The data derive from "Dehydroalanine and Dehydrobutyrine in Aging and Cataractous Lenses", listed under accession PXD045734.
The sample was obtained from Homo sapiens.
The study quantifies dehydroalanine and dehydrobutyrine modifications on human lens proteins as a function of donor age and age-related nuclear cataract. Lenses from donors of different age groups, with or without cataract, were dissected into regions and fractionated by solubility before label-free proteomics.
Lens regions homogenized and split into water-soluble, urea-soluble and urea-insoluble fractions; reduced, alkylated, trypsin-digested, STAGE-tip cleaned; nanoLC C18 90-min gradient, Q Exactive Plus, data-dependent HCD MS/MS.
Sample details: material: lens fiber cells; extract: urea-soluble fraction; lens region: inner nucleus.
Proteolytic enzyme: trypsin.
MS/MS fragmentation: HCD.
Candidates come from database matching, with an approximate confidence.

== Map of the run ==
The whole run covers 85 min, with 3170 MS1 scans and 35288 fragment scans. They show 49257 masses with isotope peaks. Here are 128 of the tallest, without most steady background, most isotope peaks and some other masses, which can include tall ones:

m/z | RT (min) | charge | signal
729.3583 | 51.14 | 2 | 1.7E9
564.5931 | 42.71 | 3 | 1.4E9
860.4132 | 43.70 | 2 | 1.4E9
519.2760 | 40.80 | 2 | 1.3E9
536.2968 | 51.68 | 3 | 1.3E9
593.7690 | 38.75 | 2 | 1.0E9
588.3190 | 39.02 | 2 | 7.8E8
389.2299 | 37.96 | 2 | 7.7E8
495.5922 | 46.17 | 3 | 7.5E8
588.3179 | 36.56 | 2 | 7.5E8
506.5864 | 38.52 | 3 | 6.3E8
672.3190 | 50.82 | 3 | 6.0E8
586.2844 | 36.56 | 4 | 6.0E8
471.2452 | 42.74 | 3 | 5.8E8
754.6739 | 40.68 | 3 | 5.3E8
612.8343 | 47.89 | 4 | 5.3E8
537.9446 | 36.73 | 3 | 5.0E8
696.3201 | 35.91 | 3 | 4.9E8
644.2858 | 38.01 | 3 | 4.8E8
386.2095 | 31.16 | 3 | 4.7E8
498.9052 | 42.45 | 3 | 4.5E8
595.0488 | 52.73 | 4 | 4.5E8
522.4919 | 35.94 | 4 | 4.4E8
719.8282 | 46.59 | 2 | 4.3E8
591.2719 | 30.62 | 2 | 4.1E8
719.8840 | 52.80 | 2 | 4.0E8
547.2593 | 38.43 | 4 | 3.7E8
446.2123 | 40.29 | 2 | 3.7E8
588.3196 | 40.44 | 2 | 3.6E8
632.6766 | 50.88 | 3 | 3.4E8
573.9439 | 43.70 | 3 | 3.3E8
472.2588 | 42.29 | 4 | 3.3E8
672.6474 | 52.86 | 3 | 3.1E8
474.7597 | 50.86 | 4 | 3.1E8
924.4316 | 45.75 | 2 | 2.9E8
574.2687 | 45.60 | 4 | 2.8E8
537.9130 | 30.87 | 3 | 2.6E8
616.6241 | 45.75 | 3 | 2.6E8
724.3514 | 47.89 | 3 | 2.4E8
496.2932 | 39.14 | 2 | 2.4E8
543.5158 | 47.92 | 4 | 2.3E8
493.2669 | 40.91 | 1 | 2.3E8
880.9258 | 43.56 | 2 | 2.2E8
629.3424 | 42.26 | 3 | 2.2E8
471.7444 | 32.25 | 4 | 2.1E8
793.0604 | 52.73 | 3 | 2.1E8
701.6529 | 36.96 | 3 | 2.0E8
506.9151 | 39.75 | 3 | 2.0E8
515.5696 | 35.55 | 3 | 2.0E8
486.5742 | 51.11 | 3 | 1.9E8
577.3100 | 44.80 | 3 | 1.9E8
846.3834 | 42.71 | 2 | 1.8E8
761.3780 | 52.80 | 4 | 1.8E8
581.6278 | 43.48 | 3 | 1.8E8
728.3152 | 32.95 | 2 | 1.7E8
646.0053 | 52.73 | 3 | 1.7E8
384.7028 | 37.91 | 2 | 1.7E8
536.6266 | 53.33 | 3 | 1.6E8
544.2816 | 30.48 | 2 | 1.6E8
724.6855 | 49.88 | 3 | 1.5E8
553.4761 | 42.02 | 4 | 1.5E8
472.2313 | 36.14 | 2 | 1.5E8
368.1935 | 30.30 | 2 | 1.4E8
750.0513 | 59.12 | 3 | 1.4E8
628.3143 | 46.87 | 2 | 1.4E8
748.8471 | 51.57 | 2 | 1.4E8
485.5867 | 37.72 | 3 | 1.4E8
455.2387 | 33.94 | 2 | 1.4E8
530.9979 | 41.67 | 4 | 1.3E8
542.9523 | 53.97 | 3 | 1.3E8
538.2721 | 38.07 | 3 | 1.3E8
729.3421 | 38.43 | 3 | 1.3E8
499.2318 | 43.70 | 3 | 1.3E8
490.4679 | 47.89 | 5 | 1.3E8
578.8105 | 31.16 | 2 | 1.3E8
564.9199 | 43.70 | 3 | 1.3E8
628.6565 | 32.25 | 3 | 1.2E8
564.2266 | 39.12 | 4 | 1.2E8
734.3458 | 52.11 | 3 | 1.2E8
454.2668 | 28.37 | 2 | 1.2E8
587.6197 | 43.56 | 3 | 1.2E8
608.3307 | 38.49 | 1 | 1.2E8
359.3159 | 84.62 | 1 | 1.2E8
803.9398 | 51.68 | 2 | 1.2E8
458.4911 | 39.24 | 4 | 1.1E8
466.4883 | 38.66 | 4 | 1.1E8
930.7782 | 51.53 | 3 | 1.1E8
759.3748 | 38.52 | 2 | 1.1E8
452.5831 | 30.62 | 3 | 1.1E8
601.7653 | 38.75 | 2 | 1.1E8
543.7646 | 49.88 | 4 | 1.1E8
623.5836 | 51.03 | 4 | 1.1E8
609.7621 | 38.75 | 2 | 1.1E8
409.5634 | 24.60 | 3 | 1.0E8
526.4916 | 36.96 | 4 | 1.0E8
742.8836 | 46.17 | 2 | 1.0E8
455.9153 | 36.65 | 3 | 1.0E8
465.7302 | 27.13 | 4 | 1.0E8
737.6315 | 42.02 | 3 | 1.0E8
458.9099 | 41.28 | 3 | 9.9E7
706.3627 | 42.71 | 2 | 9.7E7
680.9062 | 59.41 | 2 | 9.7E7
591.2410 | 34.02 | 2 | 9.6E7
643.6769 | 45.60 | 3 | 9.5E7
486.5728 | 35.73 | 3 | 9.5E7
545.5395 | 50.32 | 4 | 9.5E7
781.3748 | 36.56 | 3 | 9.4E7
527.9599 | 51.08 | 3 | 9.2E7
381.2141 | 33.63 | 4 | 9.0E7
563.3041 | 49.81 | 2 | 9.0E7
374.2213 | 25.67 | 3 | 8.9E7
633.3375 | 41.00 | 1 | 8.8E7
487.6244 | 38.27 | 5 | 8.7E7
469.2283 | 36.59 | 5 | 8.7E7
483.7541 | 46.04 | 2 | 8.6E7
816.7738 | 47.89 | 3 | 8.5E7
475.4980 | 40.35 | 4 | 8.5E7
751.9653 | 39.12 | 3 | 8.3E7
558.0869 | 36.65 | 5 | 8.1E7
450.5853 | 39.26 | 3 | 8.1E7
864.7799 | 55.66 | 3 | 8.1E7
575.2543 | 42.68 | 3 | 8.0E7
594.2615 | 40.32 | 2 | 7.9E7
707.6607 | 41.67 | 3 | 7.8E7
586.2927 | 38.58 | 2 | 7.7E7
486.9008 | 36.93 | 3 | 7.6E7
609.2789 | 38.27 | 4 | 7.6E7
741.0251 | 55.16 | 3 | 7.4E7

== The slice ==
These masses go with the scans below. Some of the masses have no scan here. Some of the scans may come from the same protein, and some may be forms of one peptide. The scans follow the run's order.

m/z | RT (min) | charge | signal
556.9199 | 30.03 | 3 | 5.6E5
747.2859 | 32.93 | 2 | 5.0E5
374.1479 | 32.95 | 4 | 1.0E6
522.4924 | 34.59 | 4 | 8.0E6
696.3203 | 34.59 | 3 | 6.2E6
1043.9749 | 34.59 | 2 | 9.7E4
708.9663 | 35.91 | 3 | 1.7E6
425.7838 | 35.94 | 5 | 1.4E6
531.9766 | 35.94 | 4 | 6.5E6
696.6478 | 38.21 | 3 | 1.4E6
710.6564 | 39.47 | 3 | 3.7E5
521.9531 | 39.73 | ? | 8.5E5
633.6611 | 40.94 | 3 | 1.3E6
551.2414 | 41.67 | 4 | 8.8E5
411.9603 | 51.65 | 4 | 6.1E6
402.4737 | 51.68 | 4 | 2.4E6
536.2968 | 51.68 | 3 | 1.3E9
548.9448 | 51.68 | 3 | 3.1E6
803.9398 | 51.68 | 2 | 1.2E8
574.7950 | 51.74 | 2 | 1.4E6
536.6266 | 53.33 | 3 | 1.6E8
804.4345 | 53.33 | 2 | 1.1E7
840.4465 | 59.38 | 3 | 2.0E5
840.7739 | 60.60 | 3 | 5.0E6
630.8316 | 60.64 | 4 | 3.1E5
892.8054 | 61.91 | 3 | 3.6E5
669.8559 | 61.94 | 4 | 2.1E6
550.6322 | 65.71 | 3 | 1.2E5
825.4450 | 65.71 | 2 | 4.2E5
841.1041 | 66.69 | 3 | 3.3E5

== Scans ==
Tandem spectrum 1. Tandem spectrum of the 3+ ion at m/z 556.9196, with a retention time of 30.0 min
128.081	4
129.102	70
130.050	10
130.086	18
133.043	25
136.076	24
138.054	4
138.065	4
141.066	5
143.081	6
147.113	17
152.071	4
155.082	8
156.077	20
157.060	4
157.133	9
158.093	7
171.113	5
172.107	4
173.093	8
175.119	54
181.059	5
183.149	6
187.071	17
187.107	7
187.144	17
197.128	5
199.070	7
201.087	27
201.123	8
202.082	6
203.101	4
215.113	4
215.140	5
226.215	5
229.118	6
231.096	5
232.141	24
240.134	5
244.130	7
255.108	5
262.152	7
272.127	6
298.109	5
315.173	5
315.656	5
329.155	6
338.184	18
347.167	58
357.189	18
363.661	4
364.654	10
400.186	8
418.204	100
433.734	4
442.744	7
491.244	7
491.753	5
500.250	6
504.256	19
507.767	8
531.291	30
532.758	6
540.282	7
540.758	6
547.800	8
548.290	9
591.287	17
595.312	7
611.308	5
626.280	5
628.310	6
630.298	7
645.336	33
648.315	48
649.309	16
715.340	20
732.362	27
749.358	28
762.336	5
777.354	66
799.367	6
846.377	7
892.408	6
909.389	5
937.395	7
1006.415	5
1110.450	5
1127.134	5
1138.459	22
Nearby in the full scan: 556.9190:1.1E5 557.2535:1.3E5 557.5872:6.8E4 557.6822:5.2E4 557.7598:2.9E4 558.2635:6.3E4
Matches:
1. RAEFSGEC(+57.02)SNLAD(+57.02)R (75%)
2. anything else (25%)
Source protein: Beta-crystallin B1 (CRYBB1, P53674), if the peptide is right
Peaks accounted for:
- immonium C(cam), 133.04
- y(1)-NH3+, 158.09
- int. AE-CO, 173.09
- y(1)+, 175.12
- int. GE, 187.07
- int. AE, 201.09
- int. SN, 202.08
- b(6)-H2O++, 315.66
- y(2)-H2O+, 329.16
- y(2)+, 347.17
- b(3)+, 357.19
- y(3)+, 418.20
- b(4)+, 504.26
- y(4)+, 531.29
- b(5)+, 591.29
- b(11)++, 626.28
- y(5)-NH3+, 628.31
- b(6)-H2O+, 630.30
- y(5)+, 645.34
- b(6)+, 648.32
- y(6)-NH3+, 715.34
- y(6)+, 732.36
- a(7)+, 749.36
- b(7)+, 777.35
- y(7)+, 892.41
- a(8)+, 909.39
- b(8)+, 937.40
- b(9)-H2O+, 1006.42
- b(10)+, 1138.46

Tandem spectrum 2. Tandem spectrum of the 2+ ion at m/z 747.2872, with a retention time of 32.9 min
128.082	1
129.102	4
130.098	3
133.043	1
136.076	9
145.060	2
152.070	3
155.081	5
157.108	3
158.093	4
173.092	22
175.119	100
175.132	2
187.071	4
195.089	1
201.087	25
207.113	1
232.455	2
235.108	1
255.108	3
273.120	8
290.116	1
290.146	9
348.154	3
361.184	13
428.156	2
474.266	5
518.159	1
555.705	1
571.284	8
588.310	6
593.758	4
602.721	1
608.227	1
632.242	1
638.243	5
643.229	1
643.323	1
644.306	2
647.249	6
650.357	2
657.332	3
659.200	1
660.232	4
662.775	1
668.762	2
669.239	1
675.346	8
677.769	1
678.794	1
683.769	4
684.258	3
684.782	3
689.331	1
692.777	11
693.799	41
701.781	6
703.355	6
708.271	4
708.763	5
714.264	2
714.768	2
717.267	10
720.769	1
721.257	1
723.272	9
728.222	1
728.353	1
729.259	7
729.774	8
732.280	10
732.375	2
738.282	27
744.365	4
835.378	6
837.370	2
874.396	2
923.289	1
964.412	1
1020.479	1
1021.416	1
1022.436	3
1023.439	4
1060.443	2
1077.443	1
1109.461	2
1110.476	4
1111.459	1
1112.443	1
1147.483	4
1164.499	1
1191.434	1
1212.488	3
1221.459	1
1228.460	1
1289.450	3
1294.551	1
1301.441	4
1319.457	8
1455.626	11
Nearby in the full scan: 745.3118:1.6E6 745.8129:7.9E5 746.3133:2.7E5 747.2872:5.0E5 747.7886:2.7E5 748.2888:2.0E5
Matches:
1. AEFSGEC(+57.02)SNLADR + a calcium ion in place of two protons (+37.947 Da) (site open) (90%)
Source protein: Beta-crystallin B1 (CRYBB1, P53674)
Peaks accounted for:
- immonium C(cam), 133.04
- int. SG, 145.06
- y(1)-H2O+, 157.11
- y(1)-NH3+, 158.09
- a(2)+, 173.09
- y(1)+, 175.12
- int. AD, 187.07
- b(2)+, 201.09
- int. FS-CO, 207.11
- int. FS, 235.11
- y(2)-NH3+, 273.12
- y(2)+, 290.15
- b(3)+, 348.15
- y(3)+, 361.18
- y(4)+, 474.27
- y(5)-NH3+, 571.28
- y(5)+, 588.31
- y(11)-H2O++, 638.24
- y(11)++, 647.25
- y(6)-H2O+, 657.33
- b(6)+, 659.20
- y(6)+, 675.35
- p-H2O++, 738.28
- y(7)+, 835.38
- b(12)-H2O+, 1301.44
- b(12)+, 1319.46

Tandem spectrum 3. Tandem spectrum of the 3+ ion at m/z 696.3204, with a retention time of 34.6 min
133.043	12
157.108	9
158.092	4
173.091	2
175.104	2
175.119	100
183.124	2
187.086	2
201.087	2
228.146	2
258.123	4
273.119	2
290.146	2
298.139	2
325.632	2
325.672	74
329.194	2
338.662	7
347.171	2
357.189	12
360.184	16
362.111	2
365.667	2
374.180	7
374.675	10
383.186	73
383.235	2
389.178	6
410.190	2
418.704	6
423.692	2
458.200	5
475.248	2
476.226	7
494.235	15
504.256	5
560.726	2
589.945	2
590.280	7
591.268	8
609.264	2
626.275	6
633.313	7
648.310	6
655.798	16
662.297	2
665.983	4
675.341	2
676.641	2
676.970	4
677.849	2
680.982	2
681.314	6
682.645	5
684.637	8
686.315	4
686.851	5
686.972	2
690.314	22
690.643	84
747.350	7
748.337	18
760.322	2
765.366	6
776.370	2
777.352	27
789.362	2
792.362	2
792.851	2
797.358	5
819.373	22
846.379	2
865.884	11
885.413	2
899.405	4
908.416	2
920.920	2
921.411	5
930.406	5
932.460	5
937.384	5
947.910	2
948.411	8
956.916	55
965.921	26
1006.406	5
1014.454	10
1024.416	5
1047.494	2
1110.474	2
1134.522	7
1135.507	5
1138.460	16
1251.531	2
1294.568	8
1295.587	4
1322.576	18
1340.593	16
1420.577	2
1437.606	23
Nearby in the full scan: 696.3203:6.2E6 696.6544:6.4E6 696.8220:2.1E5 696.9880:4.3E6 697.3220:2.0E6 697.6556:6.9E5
Matches:
1. RAEFSGEC(+57.02)SNLADRGFDR (99%)
Source protein: Beta-crystallin B1 (CRYBB1, P53674)
Peaks accounted for:
- immonium C(cam), 133.04
- y(1)-H2O+, 157.11
- y(1)-NH3+, 158.09
- int. AE-CO, 173.09
- y(1)+, 175.12
- int. AE, 201.09
- b(2)+, 228.15
- y(2)-NH3+, 273.12
- y(2)+, 290.15
- y(5)++, 325.67
- a(3)+, 329.19
- b(3)+, 357.19
- int. C(+57.02)SN, 362.11
- y(6)-H2O++, 374.18
- y(6)-NH3++, 374.68
- y(6)++, 383.19
- b(7)++, 389.18
- y(7)-NH3++, 410.19
- y(7)++, 418.70
- y(8)++, 475.25
- y(4)-H2O+, 476.23
- y(4)+, 494.24
- b(4)+, 504.26
- b(10)-H2O++, 560.73
- b(11)++, 626.28
- y(5)-NH3+, 633.31
- b(6)+, 648.31
- y(11)++, 655.80
- p-H2O+++, 690.31
- p-NH3+++, 690.64
- y(6)-H2O+, 747.35
- y(6)-NH3+, 748.34
- b(7)-NH3+, 760.32
- y(6)+, 765.37
- b(7)+, 777.35
- b(14)++, 797.36
- y(7)-NH3+, 819.37
- y(15)++, 865.88
- b(16)++, 899.41
- y(16)++, 930.41
- y(8)-NH3+, 932.46
- b(8)+, 937.38
- b(17)-H2O++, 947.91
- b(17)-NH3++, 948.41
- b(17)++, 956.92
- y(17)++, 965.92
- b(9)-H2O+, 1006.41
- b(9)+, 1024.42
- b(10)+, 1138.46
- b(12)+, 1322.58
- b(13)-NH3+, 1420.58
- b(13)+, 1437.61

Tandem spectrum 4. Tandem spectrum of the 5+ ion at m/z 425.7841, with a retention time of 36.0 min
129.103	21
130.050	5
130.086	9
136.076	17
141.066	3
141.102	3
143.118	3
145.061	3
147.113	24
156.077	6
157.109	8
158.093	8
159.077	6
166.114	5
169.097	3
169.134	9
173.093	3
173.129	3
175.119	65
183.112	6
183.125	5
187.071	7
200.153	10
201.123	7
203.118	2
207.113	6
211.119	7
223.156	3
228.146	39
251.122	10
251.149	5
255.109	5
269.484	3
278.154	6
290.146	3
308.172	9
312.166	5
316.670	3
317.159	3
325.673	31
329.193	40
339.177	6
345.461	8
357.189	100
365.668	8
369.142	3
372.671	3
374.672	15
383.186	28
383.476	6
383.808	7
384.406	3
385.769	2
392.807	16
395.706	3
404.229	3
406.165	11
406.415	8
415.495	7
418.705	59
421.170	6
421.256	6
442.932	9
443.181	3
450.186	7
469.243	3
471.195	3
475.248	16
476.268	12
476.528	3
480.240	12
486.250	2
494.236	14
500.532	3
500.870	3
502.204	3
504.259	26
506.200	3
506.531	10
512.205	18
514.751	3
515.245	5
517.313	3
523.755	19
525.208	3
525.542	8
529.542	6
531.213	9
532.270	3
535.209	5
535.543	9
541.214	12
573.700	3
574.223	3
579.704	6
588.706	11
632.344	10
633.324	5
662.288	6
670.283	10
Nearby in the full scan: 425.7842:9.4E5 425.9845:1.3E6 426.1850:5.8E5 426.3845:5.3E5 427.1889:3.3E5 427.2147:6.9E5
Compared with scan 3, this peptide measures about 37.94 Da heavier. Recurring here: that scan's b(4)+, y(1)+, y(2)+, y(4)+, y(5)++, y(6)++, y(7)++ and y(8)++.
Matches:
1. RAEFSGEC(+57.02)SNLADRGFDR, carrying a calcium ion in place of two protons (+37.947 Da) at an undetermined site (90%)
Source protein: Beta-crystallin B1 (CRYBB1, P53674)
Peaks accounted for:
- int. SG, 145.06
- y(1)-H2O+, 157.11
- y(1)-NH3+, 158.09
- int. AD-CO, 159.08
- y(1)+, 175.12
- int. AD, 187.07
- a(2)+, 200.15
- b(2)-NH3+, 211.12
- b(2)+, 228.15
- y(2)+, 290.15
- y(5)-H2O++, 316.67
- y(5)-NH3++, 317.16
- y(5)++, 325.67
- a(3)+, 329.19
- b(3)-H2O+, 339.18
- b(3)+, 357.19
- y(6)-NH3++, 374.67
- y(6)++, 383.19
- y(7)++, 418.71
- int. EFSG, 421.17
- y(8)++, 475.25
- b(4)-H2O+, 486.25
- y(4)+, 494.24
- b(4)+, 504.26
- y(13)+++, 512.21
- y(9)-NH3++, 523.76
- y(9)++, 532.27
- y(14)+++, 541.21
- b(10)-H2O++, 579.70
- b(10)++, 588.71

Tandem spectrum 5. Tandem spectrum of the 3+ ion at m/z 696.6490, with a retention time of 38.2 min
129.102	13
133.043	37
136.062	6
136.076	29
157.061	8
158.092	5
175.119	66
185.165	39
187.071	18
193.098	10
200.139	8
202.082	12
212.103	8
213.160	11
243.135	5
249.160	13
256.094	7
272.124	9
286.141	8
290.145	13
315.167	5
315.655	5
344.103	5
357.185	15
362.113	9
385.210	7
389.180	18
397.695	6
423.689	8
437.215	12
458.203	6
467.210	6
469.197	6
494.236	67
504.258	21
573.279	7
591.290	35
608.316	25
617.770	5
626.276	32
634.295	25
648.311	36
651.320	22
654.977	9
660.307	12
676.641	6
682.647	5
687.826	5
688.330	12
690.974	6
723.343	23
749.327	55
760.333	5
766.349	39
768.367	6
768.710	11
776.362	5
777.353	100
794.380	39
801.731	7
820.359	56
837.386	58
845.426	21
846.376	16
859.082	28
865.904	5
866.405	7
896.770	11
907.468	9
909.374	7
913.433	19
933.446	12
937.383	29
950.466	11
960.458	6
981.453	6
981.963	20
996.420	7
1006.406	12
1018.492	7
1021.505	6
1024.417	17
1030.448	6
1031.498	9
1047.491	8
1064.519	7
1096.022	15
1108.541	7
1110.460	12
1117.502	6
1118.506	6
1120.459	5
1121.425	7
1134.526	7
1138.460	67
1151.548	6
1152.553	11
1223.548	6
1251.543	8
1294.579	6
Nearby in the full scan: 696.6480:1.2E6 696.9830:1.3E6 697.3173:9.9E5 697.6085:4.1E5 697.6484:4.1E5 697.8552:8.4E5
Compared with scan 3, this peptide measures about 0.99 Da heavier. Recurring here: scan 3's b(7)++, b(8)+, b(9)+, b(10)+, b(11)++, y(1)+, y(2)+ and y(4)+. Moved by the same mass: that scan's y(6)+ to 766.35.
Matches:
1. RAEFSGEC(+57.02)SNLADR(+0.98)GFDR (90%)
Source protein: Beta-crystallin B1 (CRYBB1, P53674)
Peaks accounted for:
- immonium C(cam), 133.04
- y(1)-NH3+, 158.09
- y(1)+, 175.12
- int. GE, 187.07
- int. SN, 202.08
- y(2)+, 290.15
- int. SNL, 315.17
- b(6)-H2O++, 315.66
- int. C(+57.02)SN-H2O, 344.10
- b(3)+, 357.19
- int. C(+57.02)SN, 362.11
- b(7)++, 389.18
- y(3)+, 437.22
- b(8)++, 469.20
- y(4)+, 494.24
- b(4)+, 504.26
- b(5)-H2O+, 573.28
- b(5)+, 591.29
- b(11)++, 626.28
- y(5)-NH3+, 634.30
- b(6)+, 648.31
- y(5)+, 651.32
- p-NH3+++, 690.97
- y(13)++, 749.33
- b(7)-NH3+, 760.33
- y(6)+, 766.35
- b(7)+, 777.35
- y(7)-NH3+, 820.36
- y(7)+, 837.39
- y(8)-NH3+, 933.45
- b(8)+, 937.38
- y(8)+, 950.47
- a(9)+, 996.42
- b(9)-H2O+, 1006.41
- b(9)+, 1024.42
- y(9)-NH3+, 1047.49
- y(9)+, 1064.52
- a(10)+, 1110.46
- b(10)-H2O+, 1120.46
- b(10)-NH3+, 1121.43
- y(10)-NH3+, 1134.53
- b(10)+, 1138.46
- y(10)+, 1151.55
- a(11)+, 1223.55
- b(11)+, 1251.54

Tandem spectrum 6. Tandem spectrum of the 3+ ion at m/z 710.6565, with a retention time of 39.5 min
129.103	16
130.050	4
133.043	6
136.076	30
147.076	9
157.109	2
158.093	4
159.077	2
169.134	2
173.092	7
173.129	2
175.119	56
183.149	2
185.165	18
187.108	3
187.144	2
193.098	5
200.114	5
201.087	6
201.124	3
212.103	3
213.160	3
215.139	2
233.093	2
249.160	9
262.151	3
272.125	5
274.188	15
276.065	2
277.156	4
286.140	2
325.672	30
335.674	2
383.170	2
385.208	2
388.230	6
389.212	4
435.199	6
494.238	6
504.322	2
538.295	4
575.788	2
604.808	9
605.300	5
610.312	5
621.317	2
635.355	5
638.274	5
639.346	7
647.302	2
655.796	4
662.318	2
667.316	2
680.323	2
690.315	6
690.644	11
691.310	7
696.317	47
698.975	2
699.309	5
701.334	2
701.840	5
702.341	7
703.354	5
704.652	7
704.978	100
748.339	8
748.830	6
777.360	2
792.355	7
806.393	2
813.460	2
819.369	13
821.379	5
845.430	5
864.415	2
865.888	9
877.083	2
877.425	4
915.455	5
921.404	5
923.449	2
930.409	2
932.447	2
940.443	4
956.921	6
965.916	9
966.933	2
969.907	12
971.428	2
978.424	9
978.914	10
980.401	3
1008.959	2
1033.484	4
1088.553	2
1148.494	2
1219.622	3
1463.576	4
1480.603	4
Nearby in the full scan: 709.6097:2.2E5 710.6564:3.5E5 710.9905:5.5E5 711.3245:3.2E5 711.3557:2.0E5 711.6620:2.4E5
Compared with scan 3, this peptide measures about 43.01 Da heavier. Shared peaks include that scan's y(1)+, y(4)+, y(5)++, y(11)++, y(15)++, y(16)++ and y(17)++. Moved by the same mass, divided by the ion's charge: that scan's b(6)+ to 691.31, b(8)+ to 980.40, b(13)+ to 1480.60, b(17)++ to 978.42.
Matches:
1. (+43.01)-RAEFSGEC(+57.02)SNLADRGFDR (85%)
2. anything else (15%)
Source protein: Beta-crystallin B1 (CRYBB1, P53674)
Peaks accounted for:
- immonium C(cam), 133.04
- y(1)-H2O+, 157.11
- y(1)-NH3+, 158.09
- int. AE-CO, 173.09
- y(1)+, 175.12
- b(1)+, 200.11
- int. AE, 201.09
- y(5)++, 325.67
- b(3)-NH3+, 383.17
- y(4)+, 494.24
- y(10)++, 575.79
- y(11)++, 655.80
- b(6)+, 691.31
- p-H2O+++, 704.65
- p-NH3+++, 704.98
- y(6)-NH3+, 748.34
- y(13)++, 748.83
- y(14)++, 792.36
- y(7)-NH3+, 819.37
- y(15)++, 865.89
- y(16)-H2O++, 921.40
- y(16)++, 930.41
- y(8)-NH3+, 932.45
- y(17)-H2O++, 956.92
- y(17)++, 965.92
- b(17)-NH3++, 969.91
- b(17)++, 978.42
- b(8)+, 980.40
- b(13)-NH3+, 1463.58
- b(13)+, 1480.60

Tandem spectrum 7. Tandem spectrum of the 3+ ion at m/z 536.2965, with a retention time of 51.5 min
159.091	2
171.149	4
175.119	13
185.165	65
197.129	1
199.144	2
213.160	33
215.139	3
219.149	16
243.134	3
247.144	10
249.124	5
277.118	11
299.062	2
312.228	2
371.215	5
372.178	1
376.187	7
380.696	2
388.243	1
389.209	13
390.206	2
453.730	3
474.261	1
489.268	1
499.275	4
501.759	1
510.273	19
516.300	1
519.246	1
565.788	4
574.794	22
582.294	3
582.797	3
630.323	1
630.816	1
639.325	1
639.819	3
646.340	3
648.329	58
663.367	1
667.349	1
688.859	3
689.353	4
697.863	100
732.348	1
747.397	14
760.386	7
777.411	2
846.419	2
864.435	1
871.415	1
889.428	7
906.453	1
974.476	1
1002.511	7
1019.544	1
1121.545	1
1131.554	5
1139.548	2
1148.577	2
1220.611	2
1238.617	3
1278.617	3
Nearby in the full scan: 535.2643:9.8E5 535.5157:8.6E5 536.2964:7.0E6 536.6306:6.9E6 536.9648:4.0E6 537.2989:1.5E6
Matches:
1. LVVFELENFQGRR (99%)
Source protein: Beta-crystallin B1 (CRYBB1, P53674)
Peaks accounted for:
- int. VV-CO, 171.15
- y(1)+, 175.12
- a(2)+, 185.17
- int. VV, 199.14
- b(2)+, 213.16
- int. EL-CO, 215.14
- int. VF-CO, 219.15
- int. EL, 243.13
- int. VF, 247.14
- int. FE-CO, 249.12
- int. FE, 277.12
- b(3)+, 312.23
- y(3)-NH3+, 371.22
- int. ELE, 372.18
- int. VFE, 376.19
- y(6)-NH3++, 380.70
- y(3)+, 388.24
- y(6)++, 389.21
- y(7)++, 453.73
- int. VFEL, 489.27
- y(4)-NH3+, 499.28
- y(8)-NH3++, 501.76
- y(8)++, 510.27
- y(4)+, 516.30
- int. FELE, 519.25
- y(9)-H2O++, 565.79
- y(9)++, 574.79
- y(10)-H2O++, 639.33
- y(10)-NH3++, 639.82
- y(5)-NH3+, 646.34
- y(10)++, 648.33
- y(5)+, 663.37
- y(11)-H2O++, 688.86
- y(11)-NH3++, 689.35
- y(11)++, 697.86
- y(12)++, 747.40
- y(6)-NH3+, 760.39
- y(6)+, 777.41
- y(7)-NH3+, 889.43
- y(7)+, 906.45
- y(8)-NH3+, 1002.51
- y(8)+, 1019.54
- y(9)-NH3+, 1131.55
- y(9)+, 1148.58
- y(10)-NH3+, 1278.62

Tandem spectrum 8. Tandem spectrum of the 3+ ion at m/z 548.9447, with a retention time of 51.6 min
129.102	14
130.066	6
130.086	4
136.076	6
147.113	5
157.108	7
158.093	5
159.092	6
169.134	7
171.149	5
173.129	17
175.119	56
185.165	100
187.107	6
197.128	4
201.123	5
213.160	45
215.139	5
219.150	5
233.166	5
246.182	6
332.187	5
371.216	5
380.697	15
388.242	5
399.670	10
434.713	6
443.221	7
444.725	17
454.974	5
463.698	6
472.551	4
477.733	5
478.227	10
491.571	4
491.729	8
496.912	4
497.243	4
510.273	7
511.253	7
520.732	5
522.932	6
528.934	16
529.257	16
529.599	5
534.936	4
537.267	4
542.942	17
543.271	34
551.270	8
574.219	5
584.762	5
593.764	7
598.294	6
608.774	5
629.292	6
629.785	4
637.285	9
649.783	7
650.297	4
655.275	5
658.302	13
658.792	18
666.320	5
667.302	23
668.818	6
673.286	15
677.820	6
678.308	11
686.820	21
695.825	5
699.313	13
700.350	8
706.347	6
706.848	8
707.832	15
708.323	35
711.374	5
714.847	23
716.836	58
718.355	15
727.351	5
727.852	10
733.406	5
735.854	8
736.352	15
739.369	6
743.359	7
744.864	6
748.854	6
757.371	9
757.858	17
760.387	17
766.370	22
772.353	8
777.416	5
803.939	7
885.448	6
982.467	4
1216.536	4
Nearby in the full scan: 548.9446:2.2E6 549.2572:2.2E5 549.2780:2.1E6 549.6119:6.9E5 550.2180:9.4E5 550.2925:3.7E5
Compared with scan 7, the neutral mass is about 37.94 Da heavier. The peaks in common include that scan's b(2)+, y(1)+, y(3)+, y(6)+ and y(8)++. Moved by the same mass, divided by the ion's charge: scan 7's y(9)++ to 593.76, y(10)++ to 667.30, y(11)++ to 716.84, y(12)++ to 766.37.
Matches:
1. LVVFELENFQGRR, carrying a calcium ion in place of two protons (+37.947 Da) at an undetermined site (90%)
Source protein: Beta-crystallin B1 (CRYBB1, P53674)
Peaks accounted for:
- y(1)-H2O+, 157.11
- y(1)-NH3+, 158.09
- y(1)+, 175.12
- a(2)+, 185.17
- b(2)+, 213.16
- y(5)++, 332.19
- y(3)-NH3+, 371.22
- y(6)-NH3++, 380.70
- y(3)+, 388.24
- y(7)-H2O++, 444.73
- y(11)+++, 478.23
- y(8)++, 510.27
- y(12)+++, 511.25
- p-H2O+++, 542.94
- p-NH3+++, 543.27
- y(9)-H2O++, 584.76
- y(9)++, 593.76
- y(10)-H2O++, 658.30
- y(10)-NH3++, 658.79
- y(10)++, 667.30
- y(11)-H2O++, 707.83
- y(11)-NH3++, 708.32
- a(6)+, 711.37
- y(11)++, 716.84
- b(12)-NH3++, 727.35
- b(12)++, 735.85
- b(6)+, 739.37
- y(12)-H2O++, 757.37
- y(12)-NH3++, 757.86
- y(6)-NH3+, 760.39
- y(12)++, 766.37
- y(6)+, 777.42

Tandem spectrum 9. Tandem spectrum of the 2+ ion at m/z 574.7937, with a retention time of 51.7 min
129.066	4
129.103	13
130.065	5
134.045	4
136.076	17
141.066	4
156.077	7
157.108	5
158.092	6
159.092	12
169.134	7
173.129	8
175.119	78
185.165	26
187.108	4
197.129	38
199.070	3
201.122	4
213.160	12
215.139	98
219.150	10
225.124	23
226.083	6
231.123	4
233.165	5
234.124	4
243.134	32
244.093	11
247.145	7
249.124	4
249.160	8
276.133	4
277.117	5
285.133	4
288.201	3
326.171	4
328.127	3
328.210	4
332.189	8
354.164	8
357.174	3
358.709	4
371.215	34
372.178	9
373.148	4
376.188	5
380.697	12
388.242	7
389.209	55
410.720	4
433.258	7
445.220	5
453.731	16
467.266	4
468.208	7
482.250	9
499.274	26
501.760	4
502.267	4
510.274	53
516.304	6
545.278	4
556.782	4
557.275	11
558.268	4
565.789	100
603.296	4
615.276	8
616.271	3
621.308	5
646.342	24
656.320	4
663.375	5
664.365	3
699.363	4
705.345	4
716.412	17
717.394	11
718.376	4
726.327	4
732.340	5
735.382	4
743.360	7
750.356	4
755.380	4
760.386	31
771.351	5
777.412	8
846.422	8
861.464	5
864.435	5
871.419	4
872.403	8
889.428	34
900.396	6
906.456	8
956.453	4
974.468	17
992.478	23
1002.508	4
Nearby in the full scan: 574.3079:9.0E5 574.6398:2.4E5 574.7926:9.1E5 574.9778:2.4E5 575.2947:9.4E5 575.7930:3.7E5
Against scan 7, the neutral mass is about 458.29 Da lighter. The peaks in common include scan 7's y(3)+, y(4)+, y(5)+, y(6)+, y(6)++, y(7)+, y(7)++ and y(8)++.
Matches:
1. ELENFQGRR (99%)
Source protein: Beta-crystallin B1 (CRYBB1, P53674)
Peaks accounted for:
- y(1)-H2O+, 157.11
- y(1)-NH3+, 158.09
- y(1)+, 175.12
- a(2)+, 215.14
- b(2)-H2O+, 225.12
- int. EN-H2O, 226.08
- b(2)+, 243.13
- int. EN, 244.09
- int. FQ, 276.13
- y(5)++, 332.19
- b(3)-H2O+, 354.16
- y(3)-NH3+, 371.22
- b(3)+, 372.18
- y(6)-NH3++, 380.70
- y(3)+, 388.24
- y(6)++, 389.21
- y(7)-NH3++, 445.22
- y(7)++, 453.73
- b(4)-H2O+, 468.21
- y(4)-NH3+, 499.27
- y(8)-NH3++, 501.76
- y(8)++, 510.27
- y(4)+, 516.30
- p-H2O++, 565.79
- b(5)-H2O+, 615.28
- y(5)-NH3+, 646.34
- y(5)+, 663.38
- y(6)-NH3+, 760.39
- y(6)+, 777.41
- y(7)-NH3+, 889.43
- y(7)+, 906.46
- b(8)-H2O+, 956.45
- b(8)+, 974.47
- y(8)-NH3+, 1002.51

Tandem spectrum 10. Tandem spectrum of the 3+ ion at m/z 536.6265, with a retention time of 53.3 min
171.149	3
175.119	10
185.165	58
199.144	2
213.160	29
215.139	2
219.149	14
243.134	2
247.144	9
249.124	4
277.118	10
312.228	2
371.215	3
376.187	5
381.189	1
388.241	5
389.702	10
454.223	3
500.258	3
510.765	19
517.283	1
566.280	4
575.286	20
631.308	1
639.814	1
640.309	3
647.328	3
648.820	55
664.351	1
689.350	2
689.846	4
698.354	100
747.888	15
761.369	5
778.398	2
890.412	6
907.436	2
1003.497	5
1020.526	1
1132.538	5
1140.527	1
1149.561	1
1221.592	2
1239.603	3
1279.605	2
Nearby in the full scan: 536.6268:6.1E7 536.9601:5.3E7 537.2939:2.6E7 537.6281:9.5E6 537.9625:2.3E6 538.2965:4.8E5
Compared with scan 7, the neutral mass is about 0.99 Da heavier. The peaks in common include scan 7's b(2)+, b(3)+, y(1)+ and y(3)+. Shifted by that mass, divided by the ion's charge: scan 7's y(4)+ to 517.28, y(5)+ to 664.35, y(6)+ to 778.40, y(6)++ to 389.70, y(7)+ to 907.44.
Matches:
1. LVVFELENFQ(+0.98)GRR (99%)
Source protein: Beta-crystallin B1 (CRYBB1, P53674)
Peaks accounted for:
- int. VV-CO, 171.15
- y(1)+, 175.12
- a(2)+, 185.17
- int. VV, 199.14
- b(2)+, 213.16
- int. EL-CO, 215.14
- int. VF-CO, 219.15
- int. EL, 243.13
- int. VF, 247.14
- int. FE-CO, 249.12
- int. FE, 277.12
- b(3)+, 312.23
- y(3)-NH3+, 371.22
- int. VFE, 376.19
- y(6)-NH3++, 381.19
- y(3)+, 388.24
- y(6)++, 389.70
- y(7)++, 454.22
- y(4)-NH3+, 500.26
- y(8)++, 510.77
- y(4)+, 517.28
- y(9)-H2O++, 566.28
- y(9)++, 575.29
- y(10)-H2O++, 639.81
- y(10)-NH3++, 640.31
- y(5)-NH3+, 647.33
- y(10)++, 648.82
- y(5)+, 664.35
- y(11)-H2O++, 689.35
- y(11)-NH3++, 689.85
- y(11)++, 698.35
- y(12)++, 747.89
- y(6)-NH3+, 761.37
- y(6)+, 778.40
- y(7)-NH3+, 890.41
- y(7)+, 907.44
- y(8)-NH3+, 1003.50
- y(8)+, 1020.53
- y(9)-NH3+, 1132.54
- y(9)+, 1149.56
- y(10)-NH3+, 1279.61

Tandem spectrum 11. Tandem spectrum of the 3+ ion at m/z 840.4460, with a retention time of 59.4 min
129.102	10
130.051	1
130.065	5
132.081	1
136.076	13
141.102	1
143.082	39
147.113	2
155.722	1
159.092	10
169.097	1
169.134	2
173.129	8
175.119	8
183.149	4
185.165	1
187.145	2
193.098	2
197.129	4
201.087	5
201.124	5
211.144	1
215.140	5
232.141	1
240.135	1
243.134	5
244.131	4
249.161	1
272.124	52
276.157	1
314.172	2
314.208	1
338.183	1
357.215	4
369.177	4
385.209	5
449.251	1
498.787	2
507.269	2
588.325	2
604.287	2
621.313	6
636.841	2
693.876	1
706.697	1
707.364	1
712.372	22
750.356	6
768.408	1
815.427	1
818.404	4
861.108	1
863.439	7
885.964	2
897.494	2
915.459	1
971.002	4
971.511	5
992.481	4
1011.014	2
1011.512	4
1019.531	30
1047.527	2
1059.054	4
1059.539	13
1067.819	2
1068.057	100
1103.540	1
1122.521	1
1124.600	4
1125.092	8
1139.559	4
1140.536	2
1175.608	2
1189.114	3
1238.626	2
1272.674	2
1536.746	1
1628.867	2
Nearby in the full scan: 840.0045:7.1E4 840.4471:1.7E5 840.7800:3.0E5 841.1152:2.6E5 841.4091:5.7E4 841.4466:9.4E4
Matches:
1. AAELPPGNYRLVVFELENFQGR (99%)
Source protein: Beta-crystallin B1 (CRYBB1, P53674)
Peaks accounted for:
- immonium Y, 136.08
- b(2)+, 143.08
- y(1)+, 175.12
- int. LP-CO, 183.15
- int. AE, 201.09
- int. LP, 211.14
- int. EL-CO, 215.14
- y(2)+, 232.14
- int. EL, 243.13
- a(3)+, 244.13
- b(3)+, 272.12
- int. AEL, 314.17
- a(4)+, 357.22
- b(4)+, 385.21
- y(4)+, 507.27
- y(5)-NH3+, 604.29
- y(5)+, 621.31
- y(6)+, 750.36
- y(7)+, 863.44
- y(16)++, 971.00
- y(16)++ isotope, 971.51
- y(8)+, 992.48
- y(17)-NH3++, 1011.01
- y(17)-NH3++ isotope, 1011.51
- y(17)++, 1019.53
- y(18)-H2O++, 1059.05
- y(18)-NH3++, 1059.54
- y(18)++, 1068.06
- y(9)-NH3+, 1122.52
- y(19)++, 1124.60
- y(19)++ isotope, 1125.09
- y(9)+, 1139.56
- y(20)++, 1189.11
- y(10)+, 1238.63

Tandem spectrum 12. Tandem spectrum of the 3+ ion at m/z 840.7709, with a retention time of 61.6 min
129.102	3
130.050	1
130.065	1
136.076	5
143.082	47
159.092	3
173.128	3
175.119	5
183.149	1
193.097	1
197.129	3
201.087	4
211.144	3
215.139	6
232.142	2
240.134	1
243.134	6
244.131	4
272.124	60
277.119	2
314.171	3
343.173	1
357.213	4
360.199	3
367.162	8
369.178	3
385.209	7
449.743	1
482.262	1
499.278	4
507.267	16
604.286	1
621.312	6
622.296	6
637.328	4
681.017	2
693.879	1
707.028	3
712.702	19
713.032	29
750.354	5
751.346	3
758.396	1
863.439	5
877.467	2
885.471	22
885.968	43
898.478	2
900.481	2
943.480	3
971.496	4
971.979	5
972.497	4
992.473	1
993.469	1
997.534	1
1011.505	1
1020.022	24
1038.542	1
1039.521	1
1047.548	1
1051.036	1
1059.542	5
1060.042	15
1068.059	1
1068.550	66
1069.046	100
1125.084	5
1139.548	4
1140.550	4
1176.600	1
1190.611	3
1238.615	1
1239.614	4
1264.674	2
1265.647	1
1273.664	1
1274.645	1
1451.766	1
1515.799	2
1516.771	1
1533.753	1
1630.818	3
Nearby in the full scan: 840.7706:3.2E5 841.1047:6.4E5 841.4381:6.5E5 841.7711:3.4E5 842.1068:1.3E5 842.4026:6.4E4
Relative to scan 11, this peptide measures about 0.97 Da heavier. The peaks in common include that scan's y(2)+, y(4)+, y(5)+, y(6)+, y(7)+, y(8)+, y(9)+ and y(10)+. Moved by the same mass, divided by the ion's charge: that scan's y(16)++ to 971.50, y(17)++ to 1020.02, y(18)++ to 1068.55, y(19)++ to 1125.08.
Matches:
1. AAELPPGN(+0.98)YRLVVFELENFQGR (90%)
Source protein: Beta-crystallin B1 (CRYBB1, P53674)
Peaks accounted for:
- immonium Y, 136.08
- b(2)+, 143.08
- y(1)+, 175.12
- int. LP-CO, 183.15
- int. AE, 201.09
- int. LP, 211.14
- int. EL-CO, 215.14
- y(2)+, 232.14
- int. EL, 243.13
- a(3)+, 244.13
- b(3)+, 272.12
- int. FE, 277.12
- int. AEL, 314.17
- y(3)-NH3+, 343.17
- a(4)+, 357.21
- y(3)+, 360.20
- int. PPGN(+0.98), 367.16
- b(4)+, 385.21
- b(5)+, 482.26
- y(4)+, 507.27
- y(5)-NH3+, 604.29
- y(5)+, 621.31
- y(6)+, 750.35
- y(7)+, 863.44
- b(16)-NH3++, 877.47
- y(14)++, 885.47
- b(16)++, 885.97
- y(16)++, 971.50
- y(8)+, 992.47
- y(8)+ isotope, 993.47
- y(17)-NH3++, 1011.51
- y(17)++, 1020.02
- y(18)-H2O++, 1059.54
- y(18)-NH3++, 1060.04
- y(18)++, 1068.55
- y(18)++ isotope, 1069.05
- y(19)++, 1125.08
- y(9)+, 1139.55
- y(9)+ isotope, 1140.55
- y(10)+, 1238.62
- b(12)-H2O+, 1264.67
- b(12)-NH3+, 1265.65

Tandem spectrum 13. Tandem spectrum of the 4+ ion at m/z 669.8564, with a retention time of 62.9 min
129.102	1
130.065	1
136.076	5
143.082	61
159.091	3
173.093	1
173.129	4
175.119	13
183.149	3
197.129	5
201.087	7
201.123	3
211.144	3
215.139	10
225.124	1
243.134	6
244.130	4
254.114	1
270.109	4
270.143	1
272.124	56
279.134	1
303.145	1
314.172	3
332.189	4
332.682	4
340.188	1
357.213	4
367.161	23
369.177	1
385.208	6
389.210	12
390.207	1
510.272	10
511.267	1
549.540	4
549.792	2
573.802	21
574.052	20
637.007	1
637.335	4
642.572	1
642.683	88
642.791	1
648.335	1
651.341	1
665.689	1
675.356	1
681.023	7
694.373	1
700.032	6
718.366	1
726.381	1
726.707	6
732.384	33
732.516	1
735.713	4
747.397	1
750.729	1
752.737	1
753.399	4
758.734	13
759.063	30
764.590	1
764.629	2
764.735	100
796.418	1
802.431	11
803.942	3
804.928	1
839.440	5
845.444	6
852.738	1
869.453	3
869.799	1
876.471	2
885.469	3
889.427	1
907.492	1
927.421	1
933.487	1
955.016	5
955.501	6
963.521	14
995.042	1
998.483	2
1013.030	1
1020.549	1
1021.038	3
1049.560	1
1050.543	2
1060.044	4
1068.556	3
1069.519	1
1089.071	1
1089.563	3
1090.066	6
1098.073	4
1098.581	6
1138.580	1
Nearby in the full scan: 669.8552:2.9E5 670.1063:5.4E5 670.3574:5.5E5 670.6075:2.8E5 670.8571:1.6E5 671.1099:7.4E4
Relative to scan 12, the neutral mass is about 156.11 Da heavier. Shared peaks include scan 12's b(2)+, b(3)+, b(4)+ and y(1)+. Moved by the same mass, divided by the ion's charge: scan 12's y(14)++ to 963.52 (y(15)++ here), y(17)++ to 1098.07 (y(18)++ here).
Matches:
1. AAELPPGN(+0.98)YRLVVFELENFQGRR (95%)
Source protein: Beta-crystallin B1 (CRYBB1, P53674)
Peaks accounted for:
- immonium Y, 136.08
- b(2)+, 143.08
- int. AE-CO, 173.09
- y(1)+, 175.12
- int. LP-CO, 183.15
- int. AE, 201.09
- int. LP, 211.14
- int. EL-CO, 215.14
- int. EL-H2O, 225.12
- int. EL, 243.13
- a(3)+, 244.13
- b(3)-H2O+, 254.11
- int. PGN(+0.98), 270.11
- b(3)+, 272.12
- int. AEL, 314.17
- y(5)++, 332.19
- int. ELP, 340.19
- a(4)+, 357.21
- int. PPGN(+0.98), 367.16
- b(4)+, 385.21
- y(6)++, 389.21
- y(8)++, 510.27
- y(15)+++, 642.68
- y(10)++, 648.34
- y(16)+++, 681.02
- y(17)+++, 700.03
- y(18)+++, 732.38
- y(12)++, 747.40
- y(19)+++, 764.74
- y(20)+++, 802.43
- y(13)++, 803.94
- y(21)+++, 845.44
- y(7)-NH3+, 889.43
- y(15)-NH3++, 955.02
- y(15)++, 963.52
- y(16)++, 1021.04
- y(18)-H2O++, 1089.07
- y(18)-NH3++, 1089.56
- y(18)-NH3++ isotope, 1090.07
- y(18)++, 1098.07
- y(18)++ isotope, 1098.58

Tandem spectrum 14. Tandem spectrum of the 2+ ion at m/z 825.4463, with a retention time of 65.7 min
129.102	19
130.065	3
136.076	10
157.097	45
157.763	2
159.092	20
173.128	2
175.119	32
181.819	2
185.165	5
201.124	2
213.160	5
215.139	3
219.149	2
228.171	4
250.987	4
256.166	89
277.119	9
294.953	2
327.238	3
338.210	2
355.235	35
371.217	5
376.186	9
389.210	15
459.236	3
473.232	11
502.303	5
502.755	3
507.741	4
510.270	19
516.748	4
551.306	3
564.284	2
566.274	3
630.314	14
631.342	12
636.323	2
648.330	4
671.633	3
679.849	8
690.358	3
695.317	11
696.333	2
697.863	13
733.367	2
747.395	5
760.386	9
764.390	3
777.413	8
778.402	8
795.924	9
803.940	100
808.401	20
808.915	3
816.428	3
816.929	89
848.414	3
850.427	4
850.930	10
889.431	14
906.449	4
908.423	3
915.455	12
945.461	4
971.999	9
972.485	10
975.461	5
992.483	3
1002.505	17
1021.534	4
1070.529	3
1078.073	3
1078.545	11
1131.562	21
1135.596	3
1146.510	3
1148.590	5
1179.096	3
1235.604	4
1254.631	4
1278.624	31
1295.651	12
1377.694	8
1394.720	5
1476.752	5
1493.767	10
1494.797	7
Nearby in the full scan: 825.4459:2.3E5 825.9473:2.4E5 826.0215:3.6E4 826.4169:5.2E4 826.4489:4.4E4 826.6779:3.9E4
Compared with scan 7, this peptide measures about 43.01 Da heavier. Recurring here: that scan's y(6)+, y(6)++, y(7)+, y(8)++, y(9)+, y(10)++, y(11)++ and y(12)++. Moved by the same mass: scan 7's b(2)+ to 256.17, b(3)+ to 355.24.
Matches:
1. (+43.01)-LVVFELENFQGRR (90%)
Source protein: Beta-crystallin B1 (CRYBB1, P53674)
Peaks accounted for:
- a(1)+, 129.10
- b(1)+, 157.10
- y(1)+, 175.12
- a(2)+, 228.17
- b(2)+, 256.17
- int. FE, 277.12
- a(3)+, 327.24
- b(3)+, 355.24
- y(3)-NH3+, 371.22
- int. VFE, 376.19
- y(6)++, 389.21
- b(4)+, 502.30
- y(8)++, 510.27
- b(5)+, 631.34
- y(10)++, 648.33
- y(11)++, 697.86
- y(12)++, 747.40
- y(6)-NH3+, 760.39
- y(6)+, 777.41
- p-NH3++, 816.93
- y(7)-NH3+, 889.43
- y(7)+, 906.45
- y(8)-NH3+, 1002.51
- y(9)-NH3+, 1131.56
- y(9)+, 1148.59
- y(10)-NH3+, 1278.62
- y(10)+, 1295.65
- y(11)-NH3+, 1377.69
- y(11)+, 1394.72
- y(12)-NH3+, 1476.75

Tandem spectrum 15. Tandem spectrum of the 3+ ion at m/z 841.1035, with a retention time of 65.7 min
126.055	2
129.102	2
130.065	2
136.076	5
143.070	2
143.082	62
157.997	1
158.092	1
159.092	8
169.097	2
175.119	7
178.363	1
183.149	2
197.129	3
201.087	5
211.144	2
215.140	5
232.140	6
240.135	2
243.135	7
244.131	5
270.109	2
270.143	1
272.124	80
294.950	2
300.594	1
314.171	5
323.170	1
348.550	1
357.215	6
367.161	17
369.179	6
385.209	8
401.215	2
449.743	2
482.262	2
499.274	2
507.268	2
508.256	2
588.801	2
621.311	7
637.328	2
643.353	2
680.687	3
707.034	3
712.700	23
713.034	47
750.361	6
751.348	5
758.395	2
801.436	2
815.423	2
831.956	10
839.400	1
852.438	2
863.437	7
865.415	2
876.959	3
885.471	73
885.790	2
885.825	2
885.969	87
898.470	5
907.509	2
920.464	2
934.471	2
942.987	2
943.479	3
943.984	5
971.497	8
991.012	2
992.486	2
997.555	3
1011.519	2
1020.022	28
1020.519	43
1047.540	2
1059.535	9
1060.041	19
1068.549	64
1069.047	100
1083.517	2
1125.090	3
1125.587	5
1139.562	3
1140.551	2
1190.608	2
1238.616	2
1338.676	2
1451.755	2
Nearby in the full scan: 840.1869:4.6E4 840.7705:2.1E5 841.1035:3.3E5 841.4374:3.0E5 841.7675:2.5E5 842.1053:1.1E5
Matches:
1. AAELPPGN(+0.98)YRLVVFELENFQGR picked at isotope +1 (90%)
Source protein: Beta-crystallin B1 (CRYBB1, P53674)
Peaks accounted for:
- immonium Y, 136.08
- b(2)+, 143.08
- y(1)-NH3+, 158.09
- y(1)+, 175.12
- int. LP-CO, 183.15
- int. AE, 201.09
- int. LP, 211.14
- int. EL-CO, 215.14
- y(2)+, 232.14
- int. EL, 243.14
- a(3)+, 244.13
- int. PGN(+0.98), 270.11
- b(3)+, 272.12
- int. AEL, 314.17
- a(4)+, 357.22
- int. PPGN(+0.98), 367.16
- b(4)+, 385.21
- b(5)+, 482.26
- y(4)+, 507.27
- y(5)+, 621.31
- y(6)+, 750.36
- y(7)+, 863.44
- y(14)++, 885.47
- b(16)++, 885.97
- y(15)-NH3++, 934.47
- y(15)++, 942.99
- y(16)++, 971.50
- y(8)+, 992.49
- y(17)++, 1020.02
- y(17)++ isotope, 1020.52
- y(18)-H2O++, 1059.54
- y(18)-NH3++, 1060.04
- y(18)++, 1068.55
- y(18)++ isotope, 1069.05
- y(19)++, 1125.09
- y(19)++ isotope, 1125.59
- y(10)+, 1238.62

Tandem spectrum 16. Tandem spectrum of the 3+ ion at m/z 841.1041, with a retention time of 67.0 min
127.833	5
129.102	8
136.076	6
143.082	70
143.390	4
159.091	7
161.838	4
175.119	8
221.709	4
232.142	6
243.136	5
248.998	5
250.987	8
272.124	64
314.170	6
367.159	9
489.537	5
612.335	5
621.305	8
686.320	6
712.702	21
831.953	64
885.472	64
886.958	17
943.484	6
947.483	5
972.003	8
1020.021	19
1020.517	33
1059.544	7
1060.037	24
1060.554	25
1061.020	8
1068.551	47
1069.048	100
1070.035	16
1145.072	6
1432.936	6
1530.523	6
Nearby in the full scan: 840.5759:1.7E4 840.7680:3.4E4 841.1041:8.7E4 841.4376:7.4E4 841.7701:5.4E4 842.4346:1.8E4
Matches:
1. AAELPPGNYRLVVFELEN(+0.98)FQGR picked at isotope +1 (40%)
2. AAELPPGNYRLVVFELENFQ(+0.98)GR picked at isotope +1 (20%)
3. AAELPPGNYRLVVFELEN(+0.98)FQ(+0.98)GR (10%)
4. AAELPPGN(+0.98)YRLVVFELENFQ(+0.98)GR (10%)
5. anything else (20%)
Source protein: Beta-crystallin B1 (CRYBB1, P53674), if the peptide is right
Peaks accounted for, assuming the first:
- immonium Y, 136.08
- b(2)+, 143.08
- y(1)+, 175.12
- y(2)+, 232.14
- int. EL, 243.14
- b(3)+, 272.12
- int. AEL, 314.17
- b(16)++, 885.47
- y(17)++, 1020.02
- y(17)++ isotope, 1020.52
- y(18)-H2O++, 1059.54
- y(18)-NH3++, 1060.04
- y(18)++, 1068.55
- y(18)++ isotope, 1069.05
- b(20)++, 1145.07

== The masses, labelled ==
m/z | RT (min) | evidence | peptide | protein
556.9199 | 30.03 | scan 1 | RAEFSGEC(+57.02)SNLAD(+57.02)R (uncertain) | CRYBB1, if the peptide is right
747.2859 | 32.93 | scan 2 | AEFSGEC(+57.02)SNLADR and a calcium ion in place of two protons (+37.947 Da), position not fixed by the fragments | CRYBB1
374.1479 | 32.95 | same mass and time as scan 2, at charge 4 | AEFSGEC(+57.02)SNLADR with a calcium ion in place of two protons (+37.947 Da) (unlocalised) | CRYBB1
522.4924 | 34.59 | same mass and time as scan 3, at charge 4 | RAEFSGEC(+57.02)SNLADRGFDR | CRYBB1
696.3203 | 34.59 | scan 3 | RAEFSGEC(+57.02)SNLADRGFDR | CRYBB1
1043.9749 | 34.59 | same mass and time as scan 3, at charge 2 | RAEFSGEC(+57.02)SNLADRGFDR | CRYBB1
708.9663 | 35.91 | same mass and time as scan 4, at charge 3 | RAEFSGEC(+57.02)SNLADRGFDR + a calcium ion in place of two protons (+37.947 Da) (site open) | CRYBB1
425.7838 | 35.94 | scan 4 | RAEFSGEC(+57.02)SNLADRGFDR and a calcium ion in place of two protons (+37.947 Da), position not fixed by the fragments | CRYBB1
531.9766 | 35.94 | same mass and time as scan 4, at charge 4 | RAEFSGEC(+57.02)SNLADRGFDR and a calcium ion in place of two protons (+37.947 Da), position not fixed by the fragments | CRYBB1
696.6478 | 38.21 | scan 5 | RAEFSGEC(+57.02)SNLADR(+0.98)GFDR | CRYBB1
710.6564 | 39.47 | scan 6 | (+43.01)-RAEFSGEC(+57.02)SNLADRGFDR | CRYBB1
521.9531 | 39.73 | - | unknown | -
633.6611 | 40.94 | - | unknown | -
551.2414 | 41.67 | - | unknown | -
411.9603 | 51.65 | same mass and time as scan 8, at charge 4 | LVVFELENFQGRR, carrying a calcium ion in place of two protons (+37.947 Da) at an undetermined site | CRYBB1
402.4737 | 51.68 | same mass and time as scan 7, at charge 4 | LVVFELENFQGRR | CRYBB1
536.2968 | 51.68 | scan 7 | LVVFELENFQGRR | CRYBB1
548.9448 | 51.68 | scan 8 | LVVFELENFQGRR, carrying a calcium ion in place of two protons (+37.947 Da) at an undetermined site | CRYBB1
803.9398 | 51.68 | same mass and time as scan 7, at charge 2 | LVVFELENFQGRR | CRYBB1
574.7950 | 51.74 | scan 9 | ELENFQGRR | CRYBB1
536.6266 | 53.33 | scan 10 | LVVFELENFQ(+0.98)GRR | CRYBB1
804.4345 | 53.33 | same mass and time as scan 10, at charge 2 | LVVFELENFQ(+0.98)GRR | CRYBB1
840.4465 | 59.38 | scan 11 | AAELPPGNYRLVVFELENFQGR | CRYBB1
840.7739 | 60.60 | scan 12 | AAELPPGN(+0.98)YRLVVFELENFQGR | CRYBB1
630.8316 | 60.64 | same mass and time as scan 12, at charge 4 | AAELPPGN(+0.98)YRLVVFELENFQGR | CRYBB1
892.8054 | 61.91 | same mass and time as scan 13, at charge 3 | AAELPPGN(+0.98)YRLVVFELENFQGRR | CRYBB1
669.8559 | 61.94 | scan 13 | AAELPPGN(+0.98)YRLVVFELENFQGRR | CRYBB1
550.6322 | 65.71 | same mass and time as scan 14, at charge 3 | (+43.01)-LVVFELENFQGRR | CRYBB1
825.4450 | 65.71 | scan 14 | (+43.01)-LVVFELENFQGRR | CRYBB1
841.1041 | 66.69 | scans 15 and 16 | AAELPPGN(+0.98)YRLVVFELENFQGR picked at isotope +1 | CRYBB1

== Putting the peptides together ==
- Scans 2, 3, 4, 5, 6, 7, 8, 9, 10, 11, 12, 13, 14 and 15: 6 peptides of Beta-crystallin B1 (CRYBB1, P53674). These scans cover residues 51-90 of its 252 residues. Scans 1 and 16 may belong here too.